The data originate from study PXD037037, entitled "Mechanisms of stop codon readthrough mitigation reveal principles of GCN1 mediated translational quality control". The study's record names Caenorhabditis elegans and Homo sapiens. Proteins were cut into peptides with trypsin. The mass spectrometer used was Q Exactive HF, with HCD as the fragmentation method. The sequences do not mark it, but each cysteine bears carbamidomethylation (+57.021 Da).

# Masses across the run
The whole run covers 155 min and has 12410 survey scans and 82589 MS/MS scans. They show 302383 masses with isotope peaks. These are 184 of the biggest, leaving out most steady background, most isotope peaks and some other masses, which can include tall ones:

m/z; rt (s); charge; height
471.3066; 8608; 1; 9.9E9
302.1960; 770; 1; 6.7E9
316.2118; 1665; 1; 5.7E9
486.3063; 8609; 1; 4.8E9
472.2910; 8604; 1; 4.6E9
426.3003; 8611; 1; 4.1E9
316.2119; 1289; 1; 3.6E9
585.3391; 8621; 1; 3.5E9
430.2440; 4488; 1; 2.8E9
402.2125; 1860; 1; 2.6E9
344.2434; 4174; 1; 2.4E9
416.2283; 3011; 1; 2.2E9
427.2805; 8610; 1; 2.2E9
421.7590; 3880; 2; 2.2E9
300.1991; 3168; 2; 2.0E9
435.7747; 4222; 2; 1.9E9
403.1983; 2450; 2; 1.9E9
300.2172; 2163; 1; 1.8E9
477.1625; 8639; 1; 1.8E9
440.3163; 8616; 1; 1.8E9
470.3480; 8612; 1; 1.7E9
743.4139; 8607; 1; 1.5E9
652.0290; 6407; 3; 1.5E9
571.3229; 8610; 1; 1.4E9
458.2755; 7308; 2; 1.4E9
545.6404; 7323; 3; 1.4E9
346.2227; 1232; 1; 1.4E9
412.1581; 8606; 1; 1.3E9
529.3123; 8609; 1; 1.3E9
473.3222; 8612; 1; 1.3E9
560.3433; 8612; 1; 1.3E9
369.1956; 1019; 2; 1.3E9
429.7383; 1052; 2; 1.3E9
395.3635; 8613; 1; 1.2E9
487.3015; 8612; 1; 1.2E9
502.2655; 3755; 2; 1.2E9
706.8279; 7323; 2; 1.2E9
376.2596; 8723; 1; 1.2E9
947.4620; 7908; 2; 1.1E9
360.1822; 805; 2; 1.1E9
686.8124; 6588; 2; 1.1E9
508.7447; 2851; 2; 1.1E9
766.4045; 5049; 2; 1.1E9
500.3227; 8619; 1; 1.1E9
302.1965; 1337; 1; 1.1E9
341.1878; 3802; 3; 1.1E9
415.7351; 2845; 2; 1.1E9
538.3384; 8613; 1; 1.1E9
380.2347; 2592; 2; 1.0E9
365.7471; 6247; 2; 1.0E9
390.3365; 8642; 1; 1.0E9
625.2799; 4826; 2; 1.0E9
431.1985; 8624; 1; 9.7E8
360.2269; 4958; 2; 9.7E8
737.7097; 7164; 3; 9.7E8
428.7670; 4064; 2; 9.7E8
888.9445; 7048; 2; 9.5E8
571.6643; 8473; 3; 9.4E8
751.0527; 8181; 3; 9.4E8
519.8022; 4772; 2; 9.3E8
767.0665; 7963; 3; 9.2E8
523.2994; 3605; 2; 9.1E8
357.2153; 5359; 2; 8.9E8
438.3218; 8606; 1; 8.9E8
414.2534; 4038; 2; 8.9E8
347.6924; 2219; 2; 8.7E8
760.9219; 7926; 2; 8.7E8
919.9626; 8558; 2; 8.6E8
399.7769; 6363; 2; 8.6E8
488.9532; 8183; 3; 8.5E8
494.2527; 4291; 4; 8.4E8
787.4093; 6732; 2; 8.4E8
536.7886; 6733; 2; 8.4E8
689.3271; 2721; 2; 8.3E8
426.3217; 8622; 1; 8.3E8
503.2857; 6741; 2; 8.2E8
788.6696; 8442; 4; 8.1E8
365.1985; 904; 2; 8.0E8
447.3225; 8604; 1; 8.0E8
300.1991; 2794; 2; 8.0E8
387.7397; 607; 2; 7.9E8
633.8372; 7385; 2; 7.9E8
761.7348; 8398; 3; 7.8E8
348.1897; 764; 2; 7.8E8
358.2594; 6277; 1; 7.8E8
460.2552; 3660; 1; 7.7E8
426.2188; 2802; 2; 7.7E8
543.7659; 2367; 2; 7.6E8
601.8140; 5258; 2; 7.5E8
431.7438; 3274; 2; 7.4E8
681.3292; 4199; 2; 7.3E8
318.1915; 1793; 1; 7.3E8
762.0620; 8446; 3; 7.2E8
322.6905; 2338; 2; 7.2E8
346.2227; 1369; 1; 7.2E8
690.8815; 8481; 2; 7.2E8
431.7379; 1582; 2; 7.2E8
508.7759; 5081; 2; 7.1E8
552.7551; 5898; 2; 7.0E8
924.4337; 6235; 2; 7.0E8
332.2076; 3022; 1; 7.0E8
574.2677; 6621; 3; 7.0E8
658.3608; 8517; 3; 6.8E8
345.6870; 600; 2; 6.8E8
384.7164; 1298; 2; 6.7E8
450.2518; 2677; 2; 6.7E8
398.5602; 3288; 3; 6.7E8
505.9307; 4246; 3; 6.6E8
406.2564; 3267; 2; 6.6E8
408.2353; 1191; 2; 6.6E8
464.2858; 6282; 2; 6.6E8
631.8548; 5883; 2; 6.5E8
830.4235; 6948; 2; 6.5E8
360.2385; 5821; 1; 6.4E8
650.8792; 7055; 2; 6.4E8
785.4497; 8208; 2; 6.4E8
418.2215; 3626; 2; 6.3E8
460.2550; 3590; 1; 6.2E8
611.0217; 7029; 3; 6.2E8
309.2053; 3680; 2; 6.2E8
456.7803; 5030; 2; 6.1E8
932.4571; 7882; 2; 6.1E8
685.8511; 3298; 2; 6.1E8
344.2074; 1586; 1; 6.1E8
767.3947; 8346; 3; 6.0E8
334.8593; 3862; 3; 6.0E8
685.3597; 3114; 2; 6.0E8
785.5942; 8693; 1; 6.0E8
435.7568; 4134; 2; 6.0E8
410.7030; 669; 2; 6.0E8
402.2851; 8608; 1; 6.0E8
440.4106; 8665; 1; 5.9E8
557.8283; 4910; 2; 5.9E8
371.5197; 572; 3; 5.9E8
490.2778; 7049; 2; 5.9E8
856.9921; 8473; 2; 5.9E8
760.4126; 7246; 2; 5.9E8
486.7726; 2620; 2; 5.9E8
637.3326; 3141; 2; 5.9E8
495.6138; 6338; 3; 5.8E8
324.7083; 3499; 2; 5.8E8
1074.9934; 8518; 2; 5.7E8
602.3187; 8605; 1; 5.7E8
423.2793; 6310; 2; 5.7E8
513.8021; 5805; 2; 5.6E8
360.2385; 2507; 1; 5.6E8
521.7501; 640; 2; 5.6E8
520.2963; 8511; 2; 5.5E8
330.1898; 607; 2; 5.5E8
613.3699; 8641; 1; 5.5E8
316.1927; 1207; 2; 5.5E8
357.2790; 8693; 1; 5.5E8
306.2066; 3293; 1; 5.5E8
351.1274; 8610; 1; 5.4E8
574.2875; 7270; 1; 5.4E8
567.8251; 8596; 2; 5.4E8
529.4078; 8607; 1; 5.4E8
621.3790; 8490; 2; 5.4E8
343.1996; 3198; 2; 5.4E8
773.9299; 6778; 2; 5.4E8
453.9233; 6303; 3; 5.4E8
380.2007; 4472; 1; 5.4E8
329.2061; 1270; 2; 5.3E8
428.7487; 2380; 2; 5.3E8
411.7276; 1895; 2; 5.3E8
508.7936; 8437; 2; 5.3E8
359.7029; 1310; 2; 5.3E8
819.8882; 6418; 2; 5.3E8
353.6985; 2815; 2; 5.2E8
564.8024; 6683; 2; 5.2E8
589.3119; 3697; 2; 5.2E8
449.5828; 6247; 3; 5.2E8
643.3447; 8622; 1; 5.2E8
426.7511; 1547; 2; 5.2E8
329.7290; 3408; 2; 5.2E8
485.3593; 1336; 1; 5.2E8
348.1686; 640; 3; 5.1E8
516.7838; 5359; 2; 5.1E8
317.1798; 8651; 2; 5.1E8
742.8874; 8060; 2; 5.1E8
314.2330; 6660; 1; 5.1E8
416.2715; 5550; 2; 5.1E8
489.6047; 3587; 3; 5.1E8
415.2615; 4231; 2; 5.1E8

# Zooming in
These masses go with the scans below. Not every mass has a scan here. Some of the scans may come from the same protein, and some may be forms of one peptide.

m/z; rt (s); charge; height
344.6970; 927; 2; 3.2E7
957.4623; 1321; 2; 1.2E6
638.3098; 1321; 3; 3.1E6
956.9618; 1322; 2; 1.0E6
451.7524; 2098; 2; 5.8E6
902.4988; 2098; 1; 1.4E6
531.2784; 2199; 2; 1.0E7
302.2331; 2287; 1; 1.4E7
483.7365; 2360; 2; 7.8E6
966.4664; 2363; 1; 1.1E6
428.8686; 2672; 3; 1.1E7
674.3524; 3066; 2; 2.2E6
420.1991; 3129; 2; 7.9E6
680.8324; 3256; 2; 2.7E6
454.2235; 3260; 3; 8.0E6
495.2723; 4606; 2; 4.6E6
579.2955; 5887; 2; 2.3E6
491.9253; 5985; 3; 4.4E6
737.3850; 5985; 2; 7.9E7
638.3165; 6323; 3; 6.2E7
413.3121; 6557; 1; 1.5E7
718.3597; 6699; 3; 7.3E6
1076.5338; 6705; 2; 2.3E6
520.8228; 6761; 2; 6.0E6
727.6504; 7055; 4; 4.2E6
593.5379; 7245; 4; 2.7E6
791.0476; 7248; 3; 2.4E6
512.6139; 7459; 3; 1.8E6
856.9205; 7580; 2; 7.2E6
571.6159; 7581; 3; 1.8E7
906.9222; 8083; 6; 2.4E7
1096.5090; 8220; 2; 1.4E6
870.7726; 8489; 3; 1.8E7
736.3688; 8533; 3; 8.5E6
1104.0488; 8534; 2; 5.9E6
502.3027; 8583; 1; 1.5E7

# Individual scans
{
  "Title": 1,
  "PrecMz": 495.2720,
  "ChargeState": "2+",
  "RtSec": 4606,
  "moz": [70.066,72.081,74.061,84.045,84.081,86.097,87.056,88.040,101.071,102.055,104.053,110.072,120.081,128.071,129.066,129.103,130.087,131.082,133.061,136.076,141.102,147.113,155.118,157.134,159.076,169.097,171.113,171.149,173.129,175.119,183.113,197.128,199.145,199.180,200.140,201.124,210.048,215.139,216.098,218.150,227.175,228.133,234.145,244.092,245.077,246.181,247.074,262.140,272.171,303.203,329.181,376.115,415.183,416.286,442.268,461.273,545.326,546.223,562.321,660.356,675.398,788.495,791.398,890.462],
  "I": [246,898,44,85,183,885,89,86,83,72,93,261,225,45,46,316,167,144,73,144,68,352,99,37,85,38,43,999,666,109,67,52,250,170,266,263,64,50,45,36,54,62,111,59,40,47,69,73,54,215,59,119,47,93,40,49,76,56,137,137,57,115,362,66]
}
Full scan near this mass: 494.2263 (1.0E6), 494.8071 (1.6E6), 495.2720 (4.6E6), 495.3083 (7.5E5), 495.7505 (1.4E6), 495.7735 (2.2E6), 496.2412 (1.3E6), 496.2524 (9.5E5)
Sequences that fit:
1. VVMDEIGVK (99%)
Source protein: Signal peptidase complex subunit 3 (spcs-3, P34525)
Assignments: 147.11 = y1, 246.18 = y2, 303.20 = y3, 416.29 = y4, 545.33 = y5, 660.36 = y6, 791.40 = y7, 890.46 = y8, 199.15 = b2, 129.10 = y1-H2O, 130.09 = y1-NH3, 171.15 = a2, 171.11 = internal IG, 245.08 = internal DE, 247.07 = internal MD, 376.12 = internal MDE, 415.18 = internal DEIG, 72.08 = imm V, 84.05 = imm E-H2O, 84.08 = imm K-NH3, 86.10 = imm L/I, 88.04 = imm D, 102.06 = imm E, 104.05 = imm M

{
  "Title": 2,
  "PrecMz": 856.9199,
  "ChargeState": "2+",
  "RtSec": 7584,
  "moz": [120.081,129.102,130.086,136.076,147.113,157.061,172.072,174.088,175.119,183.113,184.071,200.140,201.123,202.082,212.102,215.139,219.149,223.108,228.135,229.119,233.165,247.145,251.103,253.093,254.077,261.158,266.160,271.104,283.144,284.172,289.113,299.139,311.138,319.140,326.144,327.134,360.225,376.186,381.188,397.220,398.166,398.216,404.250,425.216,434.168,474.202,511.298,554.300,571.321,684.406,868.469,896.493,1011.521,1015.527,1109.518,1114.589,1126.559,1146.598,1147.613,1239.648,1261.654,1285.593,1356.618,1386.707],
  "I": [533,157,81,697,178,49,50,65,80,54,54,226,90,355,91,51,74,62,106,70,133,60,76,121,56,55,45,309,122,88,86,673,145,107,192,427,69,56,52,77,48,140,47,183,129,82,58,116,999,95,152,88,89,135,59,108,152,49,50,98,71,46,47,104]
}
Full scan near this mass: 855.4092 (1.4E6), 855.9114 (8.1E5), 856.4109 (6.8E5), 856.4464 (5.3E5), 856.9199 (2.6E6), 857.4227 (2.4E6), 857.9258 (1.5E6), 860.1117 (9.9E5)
Sequences that fit:
1. YYFLDDGTNLLNHK (99%)
Source protein: Signal peptidase complex subunit 3 (spcs-3, P34525)
Assignments: 147.11 = y1, 284.17 = y2, 398.22 = y3, 511.30 = y4, 896.49 = y8, 1011.52 = y9, 1126.56 = y10, 1239.65 = y11, 1386.71 = y12, 327.13 = b2, 474.20 = b3, 129.10 = y1-H2O, 130.09 = y1-NH3, 266.16 = y2-H2O, 381.19 = y3-NH3, 1109.52 = y10-NH3, 299.14 = a2, 376.19 = internal FLD, 120.08 = imm F, 136.08 = imm Y

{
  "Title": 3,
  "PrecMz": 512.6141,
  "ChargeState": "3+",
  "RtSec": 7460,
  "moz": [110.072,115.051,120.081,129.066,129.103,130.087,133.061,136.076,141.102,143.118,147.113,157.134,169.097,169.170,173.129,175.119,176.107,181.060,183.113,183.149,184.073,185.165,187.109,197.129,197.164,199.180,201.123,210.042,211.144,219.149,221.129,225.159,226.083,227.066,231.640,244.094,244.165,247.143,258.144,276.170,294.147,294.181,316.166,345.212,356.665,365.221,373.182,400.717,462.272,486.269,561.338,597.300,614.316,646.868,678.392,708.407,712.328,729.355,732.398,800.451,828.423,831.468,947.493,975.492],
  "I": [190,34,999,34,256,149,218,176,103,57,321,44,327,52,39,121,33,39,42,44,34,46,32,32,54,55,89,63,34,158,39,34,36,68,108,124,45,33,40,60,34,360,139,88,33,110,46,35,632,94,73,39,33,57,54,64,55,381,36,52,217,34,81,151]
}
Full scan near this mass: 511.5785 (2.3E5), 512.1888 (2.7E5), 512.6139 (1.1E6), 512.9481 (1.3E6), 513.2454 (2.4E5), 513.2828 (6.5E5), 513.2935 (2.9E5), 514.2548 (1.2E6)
Sequences that fit:
1. DQLRTDVFVPAFK (99%)
Source protein: Probable glutathione S-transferase 6 (gst-6, P91252)
Assignments: 147.11 = y1, 294.18 = y2, 365.22 = y3, 183.11 = y3 2+, 462.27 = y4, 231.64 = y4 2+, 561.34 = y5, 708.41 = y6, 646.87 = y11 2+, 244.09 = b2, 729.36 = b6, 828.42 = b7, 975.49 = b8, 129.10 = y1-H2O, 130.09 = y1-NH3, 276.17 = y2-H2O, 226.08 = b2-H2O, 227.07 = b2-NH3, 597.30 = b5-NH3, 712.33 = b6-NH3, 356.67 = b6-NH3 2+, 947.49 = a8, 141.10 = internal PA-CO, 169.10 = internal PA, 197.13 = internal VP, 219.15 = internal VF-CO, 247.14 = internal VF, 316.17 = internal PAF, 373.18 = internal RTD, 486.27 = internal LRTD, 120.08 = imm F

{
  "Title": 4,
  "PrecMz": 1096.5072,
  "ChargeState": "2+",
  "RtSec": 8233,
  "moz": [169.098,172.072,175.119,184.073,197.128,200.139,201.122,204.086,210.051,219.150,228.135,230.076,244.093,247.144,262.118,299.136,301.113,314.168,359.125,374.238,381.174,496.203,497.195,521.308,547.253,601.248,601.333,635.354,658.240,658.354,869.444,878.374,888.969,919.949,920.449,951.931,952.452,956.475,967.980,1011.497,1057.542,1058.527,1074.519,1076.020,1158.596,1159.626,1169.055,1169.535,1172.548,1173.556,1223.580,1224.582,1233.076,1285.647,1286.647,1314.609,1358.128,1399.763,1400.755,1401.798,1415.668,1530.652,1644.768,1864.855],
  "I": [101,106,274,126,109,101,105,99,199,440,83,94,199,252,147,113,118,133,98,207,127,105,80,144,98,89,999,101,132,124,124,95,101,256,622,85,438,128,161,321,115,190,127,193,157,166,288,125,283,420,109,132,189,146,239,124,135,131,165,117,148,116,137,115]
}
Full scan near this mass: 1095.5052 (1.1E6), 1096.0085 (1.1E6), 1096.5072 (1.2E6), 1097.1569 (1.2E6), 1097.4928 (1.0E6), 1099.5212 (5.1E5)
Sequences that fit:
1. FVGNEDNEIDTSSFNFNIK with an M+2 precursor (98%)
Source protein: F-box domain-containing protein (C14B1.3, Q17962)
Assignments: 374.24 = y3, 521.31 = y4, 635.35 = y5, 869.44 = y7, 956.48 = y8, 1057.54 = y9, 1172.55 = y10, 1285.65 = y11, 247.14 = b2, 547.25 = b5, 878.37 = y15-NH3 2+, 219.15 = a2, 1173.56 = y10 isotope, 1286.65 = y11 isotope

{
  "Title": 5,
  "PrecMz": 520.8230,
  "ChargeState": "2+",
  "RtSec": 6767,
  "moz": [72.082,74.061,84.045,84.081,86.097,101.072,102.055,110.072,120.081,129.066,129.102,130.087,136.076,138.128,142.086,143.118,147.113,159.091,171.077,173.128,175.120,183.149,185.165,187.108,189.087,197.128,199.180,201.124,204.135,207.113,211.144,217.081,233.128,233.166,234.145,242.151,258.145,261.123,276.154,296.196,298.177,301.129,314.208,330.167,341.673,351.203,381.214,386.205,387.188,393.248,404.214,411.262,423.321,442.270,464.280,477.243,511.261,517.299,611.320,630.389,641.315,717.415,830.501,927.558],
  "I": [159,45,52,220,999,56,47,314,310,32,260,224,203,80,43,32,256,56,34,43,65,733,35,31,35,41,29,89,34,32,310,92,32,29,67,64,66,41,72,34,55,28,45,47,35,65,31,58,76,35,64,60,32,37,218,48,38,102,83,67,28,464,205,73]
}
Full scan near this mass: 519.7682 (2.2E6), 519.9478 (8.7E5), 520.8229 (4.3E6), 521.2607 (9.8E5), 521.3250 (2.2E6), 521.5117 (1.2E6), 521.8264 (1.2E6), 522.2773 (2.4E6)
Sequences that fit:
1. LPISLLQEK (99%)
Source protein: Nucleolar GTP-binding protein 2 (ngp-1, Q9XXN4)
Assignments: 147.11 = y1, 276.15 = y2, 404.21 = y3, 517.30 = y4, 630.39 = y5, 717.42 = y6, 830.50 = y7, 927.56 = y8, 464.28 = y8 2+, 211.14 = b2, 411.26 = b4, 129.10 = y1-H2O, 130.09 = y1-NH3, 258.15 = y2-H2O, 386.21 = y3-H2O, 387.19 = y3-NH3, 393.25 = b4-H2O, 183.15 = a2, 173.13 = internal IS-CO, 201.12 = internal IS, 242.15 = internal LQ, 296.20 = internal ISL-H2O, 298.18 = internal PIS, 314.21 = internal ISL, 442.27 = internal SLLQ, 84.05 = imm E-H2O, 84.08 = imm K-NH3, 86.10 = imm L/I, 101.07 = imm Q, 102.06 = imm E

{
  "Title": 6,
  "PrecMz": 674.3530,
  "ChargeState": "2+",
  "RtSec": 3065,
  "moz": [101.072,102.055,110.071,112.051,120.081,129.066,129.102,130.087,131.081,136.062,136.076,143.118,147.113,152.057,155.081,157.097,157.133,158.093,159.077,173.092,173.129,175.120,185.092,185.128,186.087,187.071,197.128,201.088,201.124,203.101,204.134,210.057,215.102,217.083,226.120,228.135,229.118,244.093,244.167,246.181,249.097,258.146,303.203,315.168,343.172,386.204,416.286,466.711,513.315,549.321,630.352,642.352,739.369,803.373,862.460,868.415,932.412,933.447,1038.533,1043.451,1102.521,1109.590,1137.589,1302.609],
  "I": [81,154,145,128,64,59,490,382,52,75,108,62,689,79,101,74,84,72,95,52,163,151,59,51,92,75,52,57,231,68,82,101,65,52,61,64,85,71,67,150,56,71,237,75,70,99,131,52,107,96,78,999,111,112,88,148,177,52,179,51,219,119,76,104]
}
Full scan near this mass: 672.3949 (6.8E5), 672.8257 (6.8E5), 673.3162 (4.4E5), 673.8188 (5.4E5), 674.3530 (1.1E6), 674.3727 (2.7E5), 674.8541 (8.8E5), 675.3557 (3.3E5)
Compared with scan 1, the neutral mass is about 358.16 Da heavier. Shared peaks include scan 1's y1, y2, y3 and y4.
Sequences that fit:
1. ADRVVM(ox)DEIGVK (99%)
Source protein: Signal peptidase complex subunit 3 (spcs-3, P34525)
Assignments: 147.11 = y1, 246.18 = y2, 303.20 = y3, 416.29 = y4, 187.07 = b2, 343.17 = b3, 803.37 = b7, 932.41 = b8, 466.71 = b8 2+, 1102.52 = b10, 129.10 = y1-H2O, 130.09 = y1-NH3, 642.35 = y6-H2O, 739.37 = b7-CH4SO, 868.42 = b8-CH4SO, 1137.59 = b11-CH4SO, 159.08 = a2, 157.10 = internal GV, 102.06 = imm E

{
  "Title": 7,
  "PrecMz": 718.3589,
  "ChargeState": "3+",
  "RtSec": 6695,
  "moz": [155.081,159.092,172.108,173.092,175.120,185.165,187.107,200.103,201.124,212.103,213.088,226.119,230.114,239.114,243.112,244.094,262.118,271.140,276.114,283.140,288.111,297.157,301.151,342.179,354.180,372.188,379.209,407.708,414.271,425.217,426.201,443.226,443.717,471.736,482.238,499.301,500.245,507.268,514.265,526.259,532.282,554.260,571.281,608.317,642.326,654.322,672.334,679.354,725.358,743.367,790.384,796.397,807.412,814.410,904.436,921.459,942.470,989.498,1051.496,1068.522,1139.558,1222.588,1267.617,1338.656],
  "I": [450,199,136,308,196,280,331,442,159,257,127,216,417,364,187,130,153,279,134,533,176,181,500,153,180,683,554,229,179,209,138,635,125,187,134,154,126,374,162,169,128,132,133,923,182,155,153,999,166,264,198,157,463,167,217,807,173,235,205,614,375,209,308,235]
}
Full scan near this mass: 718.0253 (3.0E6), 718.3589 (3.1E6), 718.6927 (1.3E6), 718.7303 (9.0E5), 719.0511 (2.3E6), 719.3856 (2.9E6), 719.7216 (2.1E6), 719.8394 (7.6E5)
Sequences that fit:
1. ATQAATQAAAGAAFNQATQGRF with an M+1 precursor (99%)
Source protein: Secretory carrier-associated membrane protein (scm-1, G5EED5)
Assignments: 379.21 = y3, 507.27 = y4, 608.32 = y5, 679.35 = y6, 807.41 = y7, 921.46 = y8, 1068.52 = y9, 1139.56 = y10, 1267.62 = y12, 1338.66 = y13, 173.09 = b2, 301.15 = b3, 372.19 = b4, 443.23 = b5, 672.33 = b7, 743.37 = b8, 814.41 = b9, 942.47 = b11, 790.38 = y7-NH3, 904.44 = y8-NH3, 1051.50 = y9-NH3, 155.08 = b2-H2O, 283.14 = b3-H2O, 354.18 = b4-H2O, 425.22 = b5-H2O, 426.20 = b5-NH3, 526.26 = b6-H2O, 654.32 = b7-H2O, 725.36 = b8-H2O, 796.40 = b9-H2O, 172.11 = internal QA-CO, 200.10 = internal QA, 212.10 = internal TQ-H2O, 230.11 = internal TQ, 262.12 = internal FN, 271.14 = internal QAA, 342.18 = internal QAAA

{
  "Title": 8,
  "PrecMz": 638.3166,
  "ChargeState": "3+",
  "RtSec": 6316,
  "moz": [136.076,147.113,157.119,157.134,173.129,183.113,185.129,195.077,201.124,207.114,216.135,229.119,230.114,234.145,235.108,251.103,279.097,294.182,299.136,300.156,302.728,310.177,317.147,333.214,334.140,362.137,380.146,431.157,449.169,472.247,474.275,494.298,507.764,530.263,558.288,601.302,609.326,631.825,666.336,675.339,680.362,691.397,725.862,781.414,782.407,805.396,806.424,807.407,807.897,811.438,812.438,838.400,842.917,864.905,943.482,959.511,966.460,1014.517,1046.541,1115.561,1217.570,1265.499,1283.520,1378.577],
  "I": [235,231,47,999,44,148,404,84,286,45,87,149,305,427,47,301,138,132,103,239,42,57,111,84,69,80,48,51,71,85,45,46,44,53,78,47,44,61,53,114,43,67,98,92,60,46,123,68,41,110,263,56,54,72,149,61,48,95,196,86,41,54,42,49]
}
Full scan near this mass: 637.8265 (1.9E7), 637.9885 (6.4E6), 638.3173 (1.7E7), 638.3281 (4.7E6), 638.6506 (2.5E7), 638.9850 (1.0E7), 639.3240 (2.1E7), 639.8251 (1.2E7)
Sequences that fit:
1. EVVERNEQ(deam)FTADSLFK (45%)
2. EVVERN(deam)EQFTADSLFK (20%)
3. EVVER(cit)NEQFTADSLFK (15%)
Source protein: Peroxiredoxin-like 2A (CELE_R53.5, Q22020), if the peptide is right
Assignments (top candidate): 147.11 = y1, 294.18 = y2, 494.30 = y4, 609.33 = y5, 680.36 = y6, 781.41 = y7, 842.92 = y14 2+, 229.12 = b2, 310.18 = b3-H2O, 838.40 = b7-H2O, 201.12 = a2

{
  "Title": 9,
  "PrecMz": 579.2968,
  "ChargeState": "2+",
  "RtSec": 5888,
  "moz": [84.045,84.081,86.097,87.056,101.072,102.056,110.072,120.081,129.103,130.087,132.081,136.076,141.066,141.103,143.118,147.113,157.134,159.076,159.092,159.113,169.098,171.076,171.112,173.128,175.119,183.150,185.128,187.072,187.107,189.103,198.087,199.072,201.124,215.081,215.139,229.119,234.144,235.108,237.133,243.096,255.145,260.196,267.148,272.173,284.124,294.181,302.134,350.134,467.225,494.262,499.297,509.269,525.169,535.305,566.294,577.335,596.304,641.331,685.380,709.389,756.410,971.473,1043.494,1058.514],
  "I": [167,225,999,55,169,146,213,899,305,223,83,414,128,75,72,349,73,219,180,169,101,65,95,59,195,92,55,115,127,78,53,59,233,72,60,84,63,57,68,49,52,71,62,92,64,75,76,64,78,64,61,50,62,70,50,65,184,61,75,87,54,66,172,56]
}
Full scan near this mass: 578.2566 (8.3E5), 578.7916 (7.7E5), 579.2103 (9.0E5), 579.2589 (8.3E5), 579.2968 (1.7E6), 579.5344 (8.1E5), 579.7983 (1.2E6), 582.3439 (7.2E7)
Sequences that fit:
1. VSDFISTNFK (99%)
Source protein: SSD domain-containing protein (ptr-8, Q20404)
Assignments: 147.11 = y1, 294.18 = y2, 509.27 = y4, 596.30 = y5, 709.39 = y6, 971.47 = y8, 1058.51 = y9, 187.11 = b2, 302.13 = b3, 129.10 = y1-H2O, 130.09 = y1-NH3, 169.10 = b2-H2O, 284.12 = b3-H2O, 159.11 = a2, 173.13 = internal IS-CO, 201.12 = internal IS, 350.13 = internal SDF, 84.08 = imm K-NH3, 86.10 = imm L/I, 87.06 = imm N, 120.08 = imm F

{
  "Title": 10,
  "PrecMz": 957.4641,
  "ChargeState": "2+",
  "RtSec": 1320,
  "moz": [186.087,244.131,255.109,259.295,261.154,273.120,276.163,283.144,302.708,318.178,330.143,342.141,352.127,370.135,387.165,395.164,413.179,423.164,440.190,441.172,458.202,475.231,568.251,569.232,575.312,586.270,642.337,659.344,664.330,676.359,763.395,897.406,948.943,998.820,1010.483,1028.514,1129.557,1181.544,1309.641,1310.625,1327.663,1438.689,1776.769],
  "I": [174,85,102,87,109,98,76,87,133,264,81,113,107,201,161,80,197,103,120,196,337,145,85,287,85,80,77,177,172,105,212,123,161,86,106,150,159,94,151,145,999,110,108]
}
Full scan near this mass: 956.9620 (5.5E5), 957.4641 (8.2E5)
Sequences that fit:
1. AGGSNAQPTTHQSTGSLGNK with an M+1 precursor (99%)
Source protein: Secretory carrier-associated membrane protein (scm-1, G5EED5)
Assignments: 261.15 = y2, 318.18 = y3, 575.31 = y6, 676.36 = y7, 763.40 = y8, 1028.51 = y10, 1129.56 = y11, 1327.66 = y13, 664.33 = y13 2+, 186.09 = b3, 273.12 = b4, 387.17 = b5, 458.20 = b6, 244.13 = y2-NH3, 659.34 = y7-NH3, 1010.48 = y10-H2O, 1309.64 = y13-H2O, 1310.63 = y13-NH3, 1438.69 = y14-NH3, 255.11 = b4-H2O, 370.14 = b5-NH3, 440.19 = b6-H2O, 441.17 = b6-NH3, 568.25 = b7-H2O, 569.23 = b7-NH3, 330.14 = internal GSNA

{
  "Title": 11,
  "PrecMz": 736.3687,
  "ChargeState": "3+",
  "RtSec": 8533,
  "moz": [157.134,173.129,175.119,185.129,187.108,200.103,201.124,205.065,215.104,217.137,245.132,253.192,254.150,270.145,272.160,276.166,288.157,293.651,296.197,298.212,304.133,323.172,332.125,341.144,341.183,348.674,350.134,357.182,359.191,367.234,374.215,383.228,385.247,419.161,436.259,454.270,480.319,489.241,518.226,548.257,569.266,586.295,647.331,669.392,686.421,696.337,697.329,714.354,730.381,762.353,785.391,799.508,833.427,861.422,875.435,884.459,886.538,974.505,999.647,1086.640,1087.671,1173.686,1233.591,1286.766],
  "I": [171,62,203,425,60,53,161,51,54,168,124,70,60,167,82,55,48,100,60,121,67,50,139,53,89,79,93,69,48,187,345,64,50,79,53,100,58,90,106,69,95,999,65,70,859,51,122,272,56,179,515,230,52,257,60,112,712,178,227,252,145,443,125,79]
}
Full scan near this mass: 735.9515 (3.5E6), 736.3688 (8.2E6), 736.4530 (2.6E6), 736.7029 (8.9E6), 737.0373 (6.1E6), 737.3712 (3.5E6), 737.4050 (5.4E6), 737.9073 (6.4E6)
Sequences that fit:
1. MLVGM(ox)VDVIFSDVAQPDQAR (98%)
Source protein: rRNA 2'-O-methyltransferase fibrillarin (fib-1, Q22053)
Assignments: 175.12 = y1, 374.22 = y3, 489.24 = y4, 586.30 = y5, 293.65 = y5 2+, 714.35 = y6, 785.39 = y7, 884.46 = y8, 1233.59 = y11, 245.13 = b2, 548.26 = b5, 647.33 = b6, 762.35 = b7, 861.42 = b8, 974.51 = b9, 569.27 = y5-NH3, 696.34 = y6-H2O, 697.33 = y6-NH3, 348.67 = y6-H2O 2+, 217.14 = a2, 833.43 = a8, 187.11 = internal VD-CO, 200.10 = internal AQ, 205.07 = internal GM(ox), 215.10 = internal VD, 304.13 = internal VGM(ox), 332.13 = internal FSD-H2O, 341.14 = internal QPD, 350.13 = internal FSD, 419.16 = internal GM(ox)VD

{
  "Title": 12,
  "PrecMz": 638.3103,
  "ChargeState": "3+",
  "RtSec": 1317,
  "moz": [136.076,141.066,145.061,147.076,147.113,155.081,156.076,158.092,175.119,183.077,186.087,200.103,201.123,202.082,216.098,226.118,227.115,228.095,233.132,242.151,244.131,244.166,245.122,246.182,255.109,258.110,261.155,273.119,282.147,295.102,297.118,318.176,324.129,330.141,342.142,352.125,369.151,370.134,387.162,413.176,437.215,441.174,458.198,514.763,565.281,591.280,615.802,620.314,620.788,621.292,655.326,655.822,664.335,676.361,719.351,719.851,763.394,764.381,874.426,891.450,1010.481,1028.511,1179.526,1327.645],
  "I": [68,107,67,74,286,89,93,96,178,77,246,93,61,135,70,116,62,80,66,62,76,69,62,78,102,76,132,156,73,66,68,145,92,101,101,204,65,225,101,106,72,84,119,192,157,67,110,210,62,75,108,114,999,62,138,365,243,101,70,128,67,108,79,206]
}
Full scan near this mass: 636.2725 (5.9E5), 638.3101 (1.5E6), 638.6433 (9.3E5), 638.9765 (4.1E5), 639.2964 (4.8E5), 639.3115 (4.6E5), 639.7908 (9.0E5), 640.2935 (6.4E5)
Sequences that fit:
1. AGGSNAQPTTHQSTGSLGNK (99%)
Source protein: Secretory carrier-associated membrane protein (scm-1, G5EED5)
Assignments: 147.11 = y1, 261.16 = y2, 318.18 = y3, 676.36 = y7, 763.39 = y8, 891.45 = y9, 1028.51 = y10, 514.76 = y10 2+, 565.28 = y11 2+, 615.80 = y12 2+, 1327.65 = y13, 664.34 = y13 2+, 186.09 = b3, 273.12 = b4, 387.16 = b5, 458.20 = b6, 244.13 = y2-NH3, 874.43 = y9-NH3, 655.33 = y13-H2O 2+, 655.82 = y13-NH3 2+, 719.35 = y14-H2O 2+, 719.85 = y14-NH3 2+, 255.11 = b4-H2O, 369.15 = b5-H2O, 370.13 = b5-NH3, 441.17 = b6-NH3, 158.09 = a3, 245.12 = a4, 145.06 = internal GS, 200.10 = internal AQ, 201.12 = internal SL, 202.08 = internal SN, 216.10 = internal QS, 226.12 = internal QP, 330.14 = internal GSNA, 437.22 = internal PTTH

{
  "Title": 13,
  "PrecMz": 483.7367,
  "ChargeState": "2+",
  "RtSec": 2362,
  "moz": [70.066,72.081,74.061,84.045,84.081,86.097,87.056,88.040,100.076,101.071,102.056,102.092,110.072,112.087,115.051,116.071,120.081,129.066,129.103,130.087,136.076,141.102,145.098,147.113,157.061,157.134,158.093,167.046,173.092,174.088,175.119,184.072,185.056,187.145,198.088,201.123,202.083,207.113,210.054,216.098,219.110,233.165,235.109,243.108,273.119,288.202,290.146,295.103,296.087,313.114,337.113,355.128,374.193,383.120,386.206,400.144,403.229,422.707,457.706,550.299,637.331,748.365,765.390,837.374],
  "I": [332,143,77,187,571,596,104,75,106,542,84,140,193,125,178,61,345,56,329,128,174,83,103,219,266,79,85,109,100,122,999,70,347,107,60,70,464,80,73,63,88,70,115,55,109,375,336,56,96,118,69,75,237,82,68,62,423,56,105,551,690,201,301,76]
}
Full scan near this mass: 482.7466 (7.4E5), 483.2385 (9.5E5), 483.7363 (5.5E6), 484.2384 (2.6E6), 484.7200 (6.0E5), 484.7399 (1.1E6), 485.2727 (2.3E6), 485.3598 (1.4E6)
Sequences that fit:
1. SNQSFIDR (99%)
Source protein: NADPH--cytochrome P450 reductase (emb-8, Q09590)
Assignments: 175.12 = y1, 290.15 = y2, 403.23 = y3, 550.30 = y4, 637.33 = y5, 765.39 = y6, 202.08 = b2, 158.09 = y1-NH3, 273.12 = y2-NH3, 386.21 = y3-NH3, 748.37 = y6-NH3, 374.19 = y6-H2O 2+, 184.07 = b2-H2O, 185.06 = b2-NH3, 313.11 = b3-NH3, 400.14 = b4-NH3, 174.09 = a2, 198.09 = internal QS-H2O, 207.11 = internal SF-CO, 216.10 = internal QS, 235.11 = internal SF, 243.11 = internal NQ, 84.05 = imm Q-NH3, 86.10 = imm L/I, 87.06 = imm N, 88.04 = imm D, 101.07 = imm Q, 112.09 = imm R-NH3, 120.08 = imm F

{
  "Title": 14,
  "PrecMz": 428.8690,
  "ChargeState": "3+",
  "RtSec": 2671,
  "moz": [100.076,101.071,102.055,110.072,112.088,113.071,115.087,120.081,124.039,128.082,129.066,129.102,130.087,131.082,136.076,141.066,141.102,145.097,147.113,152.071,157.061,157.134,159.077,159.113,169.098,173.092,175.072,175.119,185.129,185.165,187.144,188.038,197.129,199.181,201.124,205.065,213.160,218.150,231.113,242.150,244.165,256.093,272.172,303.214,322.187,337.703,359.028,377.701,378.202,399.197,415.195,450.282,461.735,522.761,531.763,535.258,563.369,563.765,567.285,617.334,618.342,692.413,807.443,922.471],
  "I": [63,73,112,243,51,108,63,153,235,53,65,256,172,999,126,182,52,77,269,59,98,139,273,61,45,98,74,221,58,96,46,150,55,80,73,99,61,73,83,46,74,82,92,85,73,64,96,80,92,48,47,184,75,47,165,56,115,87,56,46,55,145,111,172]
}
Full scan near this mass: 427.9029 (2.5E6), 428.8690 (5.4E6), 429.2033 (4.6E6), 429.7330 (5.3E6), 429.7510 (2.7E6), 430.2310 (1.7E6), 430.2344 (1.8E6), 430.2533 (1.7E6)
Sequences that fit:
1. SAGM(ox)DDELFRK (99%)
Source protein: Secretory carrier-associated membrane protein (scm-1, G5EED5)
Assignments: 147.11 = y1, 303.21 = y2, 450.28 = y3, 563.37 = y4, 692.41 = y5, 807.44 = y6, 922.47 = y7, 461.74 = y7 2+, 535.26 = y8 2+, 563.77 = y9 2+, 159.08 = b2, 129.10 = y1-H2O, 130.09 = y1-NH3, 337.70 = y5-H2O 2+, 531.76 = y9-CH4SO 2+, 141.07 = b2-H2O, 131.08 = a2, 101.07 = internal AG-CO, 129.07 = internal AG, 205.07 = internal GM(ox), 102.06 = imm E, 112.09 = imm R-NH3, 120.08 = imm F

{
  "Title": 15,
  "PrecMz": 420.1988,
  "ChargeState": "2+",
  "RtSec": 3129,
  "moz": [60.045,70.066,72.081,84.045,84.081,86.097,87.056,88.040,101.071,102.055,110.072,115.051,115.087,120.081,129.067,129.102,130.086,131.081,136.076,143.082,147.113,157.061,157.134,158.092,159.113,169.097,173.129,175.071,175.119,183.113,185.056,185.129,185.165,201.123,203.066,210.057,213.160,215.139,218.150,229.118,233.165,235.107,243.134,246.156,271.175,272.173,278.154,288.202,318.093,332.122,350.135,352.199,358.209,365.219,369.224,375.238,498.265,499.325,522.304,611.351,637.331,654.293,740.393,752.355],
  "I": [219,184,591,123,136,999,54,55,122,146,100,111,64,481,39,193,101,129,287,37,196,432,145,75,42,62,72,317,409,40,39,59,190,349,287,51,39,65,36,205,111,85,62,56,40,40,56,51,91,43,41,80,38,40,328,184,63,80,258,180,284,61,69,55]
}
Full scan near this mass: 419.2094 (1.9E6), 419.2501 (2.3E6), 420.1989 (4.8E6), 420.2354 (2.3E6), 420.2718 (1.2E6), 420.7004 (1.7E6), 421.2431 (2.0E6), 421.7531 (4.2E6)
Sequences that fit:
1. SDDFSIR (50%)
2. SDDFSLR (50%)
Source protein: F-box domain-containing protein (C14B1.3, Q17962)
Assignments (top candidate): 175.12 = y1, 288.20 = y2, 375.24 = y3, 522.30 = y4, 637.33 = y5, 752.36 = y6, 203.07 = b2, 318.09 = b3, 158.09 = y1-NH3, 271.18 = y2-NH3, 358.21 = y3-NH3, 185.06 = b2-H2O, 60.05 = a1, 175.07 = a2, 332.12 = internal DFS-H2O, 350.14 = internal DFS, 86.10 = imm L/I, 88.04 = imm D, 120.08 = imm F

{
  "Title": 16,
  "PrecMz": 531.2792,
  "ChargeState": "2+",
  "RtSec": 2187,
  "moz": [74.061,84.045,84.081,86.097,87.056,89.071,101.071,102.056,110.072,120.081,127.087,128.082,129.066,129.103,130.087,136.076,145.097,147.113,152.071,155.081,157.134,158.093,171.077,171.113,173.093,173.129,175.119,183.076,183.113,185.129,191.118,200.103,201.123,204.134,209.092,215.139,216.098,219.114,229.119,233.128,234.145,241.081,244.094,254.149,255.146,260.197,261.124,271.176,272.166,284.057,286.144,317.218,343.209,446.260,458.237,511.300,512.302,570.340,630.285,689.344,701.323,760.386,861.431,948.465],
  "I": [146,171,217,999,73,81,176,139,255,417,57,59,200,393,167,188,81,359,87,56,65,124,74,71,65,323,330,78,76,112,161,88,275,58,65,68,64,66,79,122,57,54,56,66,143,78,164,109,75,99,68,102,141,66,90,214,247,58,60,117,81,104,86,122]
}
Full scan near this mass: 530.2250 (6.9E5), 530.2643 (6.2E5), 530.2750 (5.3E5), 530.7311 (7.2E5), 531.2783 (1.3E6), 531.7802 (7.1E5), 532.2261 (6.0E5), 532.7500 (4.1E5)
Sequences that fit:
1. LSTANEEGLK (99%)
Source protein: NADPH--cytochrome P450 reductase (emb-8, Q09590)
Assignments: 147.11 = y1, 260.20 = y2, 317.22 = y3, 446.26 = y4, 689.34 = y6, 760.39 = y7, 861.43 = y8, 948.47 = y9, 201.12 = b2, 129.10 = y1-H2O, 130.09 = y1-NH3, 183.11 = b2-H2O, 173.13 = a2, 74.06 = imm T, 84.05 = imm E-H2O, 84.08 = imm K-NH3, 86.10 = imm L/I, 87.06 = imm N, 102.06 = imm E

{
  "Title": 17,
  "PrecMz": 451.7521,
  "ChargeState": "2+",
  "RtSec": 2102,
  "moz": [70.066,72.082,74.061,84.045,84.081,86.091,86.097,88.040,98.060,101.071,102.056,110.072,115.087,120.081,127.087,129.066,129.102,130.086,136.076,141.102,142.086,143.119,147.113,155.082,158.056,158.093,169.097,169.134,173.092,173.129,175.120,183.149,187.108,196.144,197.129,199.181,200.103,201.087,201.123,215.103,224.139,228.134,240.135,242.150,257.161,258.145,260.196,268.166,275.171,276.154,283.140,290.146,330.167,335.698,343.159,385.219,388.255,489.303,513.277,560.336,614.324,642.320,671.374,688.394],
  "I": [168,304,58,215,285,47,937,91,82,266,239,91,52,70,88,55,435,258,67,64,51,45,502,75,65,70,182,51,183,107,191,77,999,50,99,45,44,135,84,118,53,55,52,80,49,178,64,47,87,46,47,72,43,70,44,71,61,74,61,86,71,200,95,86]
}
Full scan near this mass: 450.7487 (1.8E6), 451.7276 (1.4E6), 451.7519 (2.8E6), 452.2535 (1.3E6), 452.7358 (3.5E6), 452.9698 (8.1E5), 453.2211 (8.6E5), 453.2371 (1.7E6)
Sequences that fit:
1. DVQATLQK (99%)
Source protein: NADPH--cytochrome P450 reductase (emb-8, Q09590)
Assignments: 147.11 = y1, 275.17 = y2, 388.26 = y3, 489.30 = y4, 560.34 = y5, 688.39 = y6, 215.10 = b2, 343.16 = b3, 129.10 = y1-H2O, 130.09 = y1-NH3, 257.16 = y2-H2O, 258.15 = y2-NH3, 671.37 = y6-NH3, 335.70 = y6-H2O 2+, 88.04 = a1, 187.11 = a2, 155.08 = internal AT-H2O, 173.09 = internal AT, 200.10 = internal QA, 228.13 = internal VQ, 242.15 = internal LQ, 72.08 = imm V, 74.06 = imm T, 84.05 = imm Q-NH3, 84.08 = imm K-NH3, 86.10 = imm L/I, 101.07 = imm Q

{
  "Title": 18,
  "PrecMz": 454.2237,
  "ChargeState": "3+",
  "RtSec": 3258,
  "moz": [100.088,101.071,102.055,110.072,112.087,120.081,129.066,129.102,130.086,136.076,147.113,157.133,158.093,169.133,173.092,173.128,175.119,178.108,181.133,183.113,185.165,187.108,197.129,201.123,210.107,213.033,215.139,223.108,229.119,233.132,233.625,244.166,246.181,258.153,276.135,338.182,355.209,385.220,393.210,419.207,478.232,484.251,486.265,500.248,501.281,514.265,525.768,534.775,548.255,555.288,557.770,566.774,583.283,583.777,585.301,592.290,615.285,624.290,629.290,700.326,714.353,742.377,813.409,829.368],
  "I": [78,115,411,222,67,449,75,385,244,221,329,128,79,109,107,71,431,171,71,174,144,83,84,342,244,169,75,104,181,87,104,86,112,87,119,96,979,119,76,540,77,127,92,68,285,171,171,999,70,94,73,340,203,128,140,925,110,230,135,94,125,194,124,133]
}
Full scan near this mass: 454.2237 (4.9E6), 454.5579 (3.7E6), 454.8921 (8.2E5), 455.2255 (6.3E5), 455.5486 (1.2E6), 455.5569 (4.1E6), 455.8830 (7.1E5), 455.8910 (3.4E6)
Sequences that fit:
1. LDLRDEAEPM(ox)R (99%)
Source protein: Rac-like GTPase (mig-2, G5EBV3)
Assignments: 175.12 = y1, 419.21 = y3, 210.11 = y3 2+, 548.26 = y4, 566.77 = y9 2+, 624.29 = y10 2+, 229.12 = b2, 742.38 = b6, 813.41 = b7, 158.09 = y1-NH3, 355.21 = y3-CH4SO, 178.11 = y3-CH4SO 2+, 484.25 = y4-CH4SO, 555.29 = y5-CH4SO, 534.78 = y9-CH4SO 2+, 557.77 = y9-H2O 2+, 592.29 = y10-CH4SO 2+, 615.29 = y10-H2O 2+, 201.12 = a2, 385.22 = internal DLR, 500.25 = internal DLRD, 514.27 = internal LRDE, 102.06 = imm E, 112.09 = imm R-NH3

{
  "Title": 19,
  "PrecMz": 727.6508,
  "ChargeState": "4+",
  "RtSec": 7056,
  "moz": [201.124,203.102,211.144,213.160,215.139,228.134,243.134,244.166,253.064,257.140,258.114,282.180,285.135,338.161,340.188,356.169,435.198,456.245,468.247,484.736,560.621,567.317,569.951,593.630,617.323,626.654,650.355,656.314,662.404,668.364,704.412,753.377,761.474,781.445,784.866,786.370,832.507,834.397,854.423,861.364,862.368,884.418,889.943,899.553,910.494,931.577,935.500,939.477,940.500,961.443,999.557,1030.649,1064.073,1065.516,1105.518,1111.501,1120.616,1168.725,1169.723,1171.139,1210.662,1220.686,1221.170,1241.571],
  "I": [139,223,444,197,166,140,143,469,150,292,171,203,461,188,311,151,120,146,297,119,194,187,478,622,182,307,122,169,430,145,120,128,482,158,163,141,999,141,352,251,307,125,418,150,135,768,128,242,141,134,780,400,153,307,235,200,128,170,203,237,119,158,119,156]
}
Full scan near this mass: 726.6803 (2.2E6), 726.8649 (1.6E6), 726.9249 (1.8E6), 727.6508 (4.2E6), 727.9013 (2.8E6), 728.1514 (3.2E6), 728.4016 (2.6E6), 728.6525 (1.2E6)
Sequences that fit:
1. PLEQVTLEPYERDHAVVVAVYRPVK (99%)
Source protein: rRNA 2'-O-methyltransferase fibrillarin (fib-1, Q22053)
Assignments: 662.40 = y5, 761.47 = y6, 832.51 = y7, 931.58 = y8, 1030.65 = y9, 999.56 = y17 2+, 1064.07 = y18 2+, 1120.62 = y19 2+, 1171.14 = y20 2+, 1220.69 = y21 2+, 211.14 = b2, 340.19 = b3, 468.25 = b4, 567.32 = b5, 668.36 = b6, 781.45 = b7, 910.49 = b8, 854.42 = b14 2+, 569.95 = b14 3+, 889.94 = b15 2+, 593.63 = b15 3+, 939.48 = b16 2+, 626.65 = b16 3+, 650.36 = b6-H2O, 201.12 = internal VT, 215.14 = internal TL, 228.13 = internal QV, 243.13 = internal LE

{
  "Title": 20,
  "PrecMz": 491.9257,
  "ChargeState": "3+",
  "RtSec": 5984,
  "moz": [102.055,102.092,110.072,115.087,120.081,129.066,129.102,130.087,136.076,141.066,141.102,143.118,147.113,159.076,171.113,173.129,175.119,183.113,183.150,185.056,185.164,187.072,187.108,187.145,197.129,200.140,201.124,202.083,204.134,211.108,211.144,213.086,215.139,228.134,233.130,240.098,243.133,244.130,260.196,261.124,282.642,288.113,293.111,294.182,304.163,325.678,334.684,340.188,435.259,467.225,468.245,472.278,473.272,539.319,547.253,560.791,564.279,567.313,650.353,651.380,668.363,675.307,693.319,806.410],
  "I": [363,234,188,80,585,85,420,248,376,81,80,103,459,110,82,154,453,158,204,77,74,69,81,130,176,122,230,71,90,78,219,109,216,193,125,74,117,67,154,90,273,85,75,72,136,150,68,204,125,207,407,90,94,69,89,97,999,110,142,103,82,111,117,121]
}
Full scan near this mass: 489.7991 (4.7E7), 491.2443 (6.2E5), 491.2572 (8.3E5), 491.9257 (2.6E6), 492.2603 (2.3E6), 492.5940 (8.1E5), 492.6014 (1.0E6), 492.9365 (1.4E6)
Relative to scan 19, the neutral mass is about 1433.82 Da lighter. Shared peaks include that scan's b2, b3, b4, b5 and b6. Shifted by that mass, divided by the ion's charge: that scan's y17 2+ to 282.64 (y4 2+ here).
Sequences that fit:
1. PLEQVTLEPYER (99%)
Source protein: rRNA 2'-O-methyltransferase fibrillarin (fib-1, Q22053)
Assignments: 175.12 = y1, 304.16 = y2, 467.23 = y3, 564.28 = y4, 282.64 = y4 2+, 693.32 = y5, 806.41 = y6, 211.14 = b2, 340.19 = b3, 468.25 = b4, 567.31 = b5, 668.36 = b6, 547.25 = y4-NH3, 675.31 = y5-H2O, 650.35 = b6-H2O, 183.15 = a2, 539.32 = a5, 102.06 = imm E, 136.08 = imm Y

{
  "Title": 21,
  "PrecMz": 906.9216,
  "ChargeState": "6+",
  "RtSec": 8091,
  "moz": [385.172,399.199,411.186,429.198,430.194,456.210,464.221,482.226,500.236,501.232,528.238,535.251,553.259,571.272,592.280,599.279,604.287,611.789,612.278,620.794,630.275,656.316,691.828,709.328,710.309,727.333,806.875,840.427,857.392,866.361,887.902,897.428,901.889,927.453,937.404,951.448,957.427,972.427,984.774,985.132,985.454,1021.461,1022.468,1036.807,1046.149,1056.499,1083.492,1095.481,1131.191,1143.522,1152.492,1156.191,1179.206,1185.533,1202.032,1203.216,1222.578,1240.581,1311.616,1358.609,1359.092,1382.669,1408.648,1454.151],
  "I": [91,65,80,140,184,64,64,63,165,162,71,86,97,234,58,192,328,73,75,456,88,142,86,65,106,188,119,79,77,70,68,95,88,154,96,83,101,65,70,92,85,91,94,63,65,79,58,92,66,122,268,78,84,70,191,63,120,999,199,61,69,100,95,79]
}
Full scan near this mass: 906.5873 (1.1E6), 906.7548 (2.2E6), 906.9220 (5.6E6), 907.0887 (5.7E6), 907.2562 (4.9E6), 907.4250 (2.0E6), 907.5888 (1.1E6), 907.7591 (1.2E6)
Sequences that fit: no peptide assigned

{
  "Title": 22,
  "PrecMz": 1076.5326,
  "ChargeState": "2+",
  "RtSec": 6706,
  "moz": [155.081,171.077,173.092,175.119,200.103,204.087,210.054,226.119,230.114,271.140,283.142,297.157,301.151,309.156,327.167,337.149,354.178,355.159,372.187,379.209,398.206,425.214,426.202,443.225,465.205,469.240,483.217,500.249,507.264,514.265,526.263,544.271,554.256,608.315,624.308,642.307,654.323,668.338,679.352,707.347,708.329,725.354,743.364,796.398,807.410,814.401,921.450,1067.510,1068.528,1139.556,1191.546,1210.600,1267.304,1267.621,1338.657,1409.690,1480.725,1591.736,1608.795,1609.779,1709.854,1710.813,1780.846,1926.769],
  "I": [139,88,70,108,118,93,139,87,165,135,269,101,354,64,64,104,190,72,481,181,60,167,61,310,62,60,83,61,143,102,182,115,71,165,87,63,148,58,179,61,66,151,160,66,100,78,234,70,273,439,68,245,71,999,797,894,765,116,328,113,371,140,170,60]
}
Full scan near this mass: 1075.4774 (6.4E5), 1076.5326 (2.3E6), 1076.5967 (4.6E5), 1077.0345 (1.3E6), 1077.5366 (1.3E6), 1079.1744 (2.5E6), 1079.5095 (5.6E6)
Sequences that fit:
1. ATQAATQAAAGAAFNQATQGRF (99%)
Source protein: Secretory carrier-associated membrane protein (scm-1, G5EED5)
Assignments: 379.21 = y3, 507.26 = y4, 608.32 = y5, 679.35 = y6, 807.41 = y7, 921.45 = y8, 1068.53 = y9, 1139.56 = y10, 1210.60 = y11, 1267.62 = y12, 1338.66 = y13, 1409.69 = y14, 1480.73 = y15, 1608.80 = y16, 1709.85 = y17, 1780.85 = y18, 173.09 = b2, 301.15 = b3, 372.19 = b4, 443.23 = b5, 544.27 = b6, 743.36 = b8, 814.40 = b9, 1591.74 = y16-NH3, 155.08 = b2-H2O, 283.14 = b3-H2O, 354.18 = b4-H2O, 355.16 = b4-NH3, 425.21 = b5-H2O, 426.20 = b5-NH3, 526.26 = b6-H2O, 654.32 = b7-H2O, 725.35 = b8-H2O, 796.40 = b9-H2O, 1067.51 = parent-H2O 2+, 200.10 = internal QA, 230.11 = internal TQ, 271.14 = internal QAA

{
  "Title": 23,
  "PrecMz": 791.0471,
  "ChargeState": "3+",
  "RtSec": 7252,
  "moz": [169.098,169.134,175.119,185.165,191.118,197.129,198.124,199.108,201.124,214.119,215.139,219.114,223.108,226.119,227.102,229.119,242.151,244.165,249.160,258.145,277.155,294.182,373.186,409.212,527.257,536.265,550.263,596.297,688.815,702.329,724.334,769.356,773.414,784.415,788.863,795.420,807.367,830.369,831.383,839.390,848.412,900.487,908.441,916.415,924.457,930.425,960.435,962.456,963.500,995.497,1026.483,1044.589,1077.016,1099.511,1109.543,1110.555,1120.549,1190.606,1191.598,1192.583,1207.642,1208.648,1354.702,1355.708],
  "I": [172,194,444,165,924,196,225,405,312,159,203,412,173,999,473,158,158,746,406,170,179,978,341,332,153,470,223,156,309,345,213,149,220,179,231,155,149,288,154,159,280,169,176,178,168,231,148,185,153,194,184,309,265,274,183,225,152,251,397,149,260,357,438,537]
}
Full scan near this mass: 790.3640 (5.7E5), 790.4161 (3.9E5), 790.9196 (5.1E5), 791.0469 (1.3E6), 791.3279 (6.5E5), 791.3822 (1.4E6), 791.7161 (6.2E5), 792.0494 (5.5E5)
Sequences that fit:
1. AFTDELREHYNAETATIDFK (99%)
Source protein: Serine or cysteine protease inhibitor (srp-1, G5EE40)
Assignments: 294.18 = y2, 409.21 = y3, 795.42 = y7, 924.46 = y8, 995.50 = y9, 1109.54 = y10, 1026.48 = y17 2+, 1077.02 = y18 2+, 219.11 = b2, 962.46 = b8, 1099.51 = b9, 550.26 = b9 2+, 688.82 = b11 2+, 724.33 = b12 2+, 788.86 = b13 2+, 839.39 = b14 2+, 277.16 = y2-NH3, 830.37 = b14-H2O 2+, 916.42 = b16-H2O 2+, 191.12 = a2, 1110.56 = y10 isotope

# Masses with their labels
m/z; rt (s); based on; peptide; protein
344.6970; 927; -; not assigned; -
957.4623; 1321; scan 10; AGGSNAQPTTHQSTGSLGNK with an M+1 precursor; scm-1
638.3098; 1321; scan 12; AGGSNAQPTTHQSTGSLGNK; scm-1
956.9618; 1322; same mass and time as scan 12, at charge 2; AGGSNAQPTTHQSTGSLGNK; scm-1
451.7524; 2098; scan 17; DVQATLQK; emb-8
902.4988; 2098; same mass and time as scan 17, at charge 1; DVQATLQK; emb-8
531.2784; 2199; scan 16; LSTANEEGLK; emb-8
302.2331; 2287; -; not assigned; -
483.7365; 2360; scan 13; SNQSFIDR; emb-8
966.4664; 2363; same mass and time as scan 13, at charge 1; SNQSFIDR; emb-8
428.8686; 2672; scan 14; SAGM(ox)DDELFRK; scm-1
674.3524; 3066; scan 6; ADRVVM(ox)DEIGVK; spcs-3
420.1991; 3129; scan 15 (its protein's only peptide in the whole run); SDDFSIR (I or L uncertain); C14B1.3 (rests on one peptide)
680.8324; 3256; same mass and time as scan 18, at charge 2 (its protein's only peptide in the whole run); LDLRDEAEPM(ox)R; mig-2 (rests on one peptide)
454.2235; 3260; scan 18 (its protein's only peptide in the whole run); LDLRDEAEPM(ox)R; mig-2 (rests on one peptide)
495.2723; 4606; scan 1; VVMDEIGVK; spcs-3
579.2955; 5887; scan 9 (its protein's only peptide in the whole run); VSDFISTNFK; ptr-8 (rests on one peptide)
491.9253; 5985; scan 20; PLEQVTLEPYER; fib-1
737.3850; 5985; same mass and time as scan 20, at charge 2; PLEQVTLEPYER; fib-1
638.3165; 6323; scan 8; EVVERNEQ(deam)FTADSLFK (only a guess); Peroxiredoxin-like 2A (Q22020), if the peptide is right
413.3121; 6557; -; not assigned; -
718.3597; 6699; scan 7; ATQAATQAAAGAAFNQATQGRF with an M+1 precursor; scm-1
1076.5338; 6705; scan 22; ATQAATQAAAGAAFNQATQGRF; scm-1
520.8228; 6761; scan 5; LPISLLQEK; ngp-1
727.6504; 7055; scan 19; PLEQVTLEPYERDHAVVVAVYRPVK; fib-1
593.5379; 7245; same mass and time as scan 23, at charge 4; AFTDELREHYNAETATIDFK; srp-1
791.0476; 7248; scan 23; AFTDELREHYNAETATIDFK; srp-1
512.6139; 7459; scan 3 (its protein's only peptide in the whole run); DQLRTDVFVPAFK; gst-6 (rests on one peptide)
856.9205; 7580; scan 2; YYFLDDGTNLLNHK; spcs-3
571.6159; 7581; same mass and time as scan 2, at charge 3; YYFLDDGTNLLNHK; spcs-3
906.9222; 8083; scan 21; not assigned; -
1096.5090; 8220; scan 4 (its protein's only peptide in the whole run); FVGNEDNEIDTSSFNFNIK with an M+2 precursor; C14B1.3 (rests on one peptide)
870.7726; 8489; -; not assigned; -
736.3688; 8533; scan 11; MLVGM(ox)VDVIFSDVAQPDQAR; fib-1
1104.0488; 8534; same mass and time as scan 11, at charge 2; MLVGM(ox)VDVIFSDVAQPDQAR; fib-1
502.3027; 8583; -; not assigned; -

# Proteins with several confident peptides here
- Scans 1, 2 and 6: 3 peptides of Signal peptidase complex subunit 3 (spcs-3, P34525). These scans cover residues 113-124 and 127-140 of its 180 residues.
- Scans 4 and 15: 2 peptides of F-box domain-containing protein (C14B1.3, Q17962). These scans cover residues 91-109 and 143-149 of its 384 residues.
- Scans 7, 10, 12, 14 and 22: 3 peptides of Secretory carrier-associated membrane protein (scm-1, G5EED5). These scans cover residues 44-74 and 314-335 of its 335 residues.
- Scans 11, 19 and 20: 3 peptides of rRNA 2'-O-methyltransferase fibrillarin (fib-1, Q22053). These scans cover residues 256-275 and 324-348 of its 352 residues.
- Scans 13, 16 and 17: 3 peptides of NADPH--cytochrome P450 reductase (emb-8, Q09590). These scans cover residues 58-65, 397-406 and 623-630 of its 662 residues.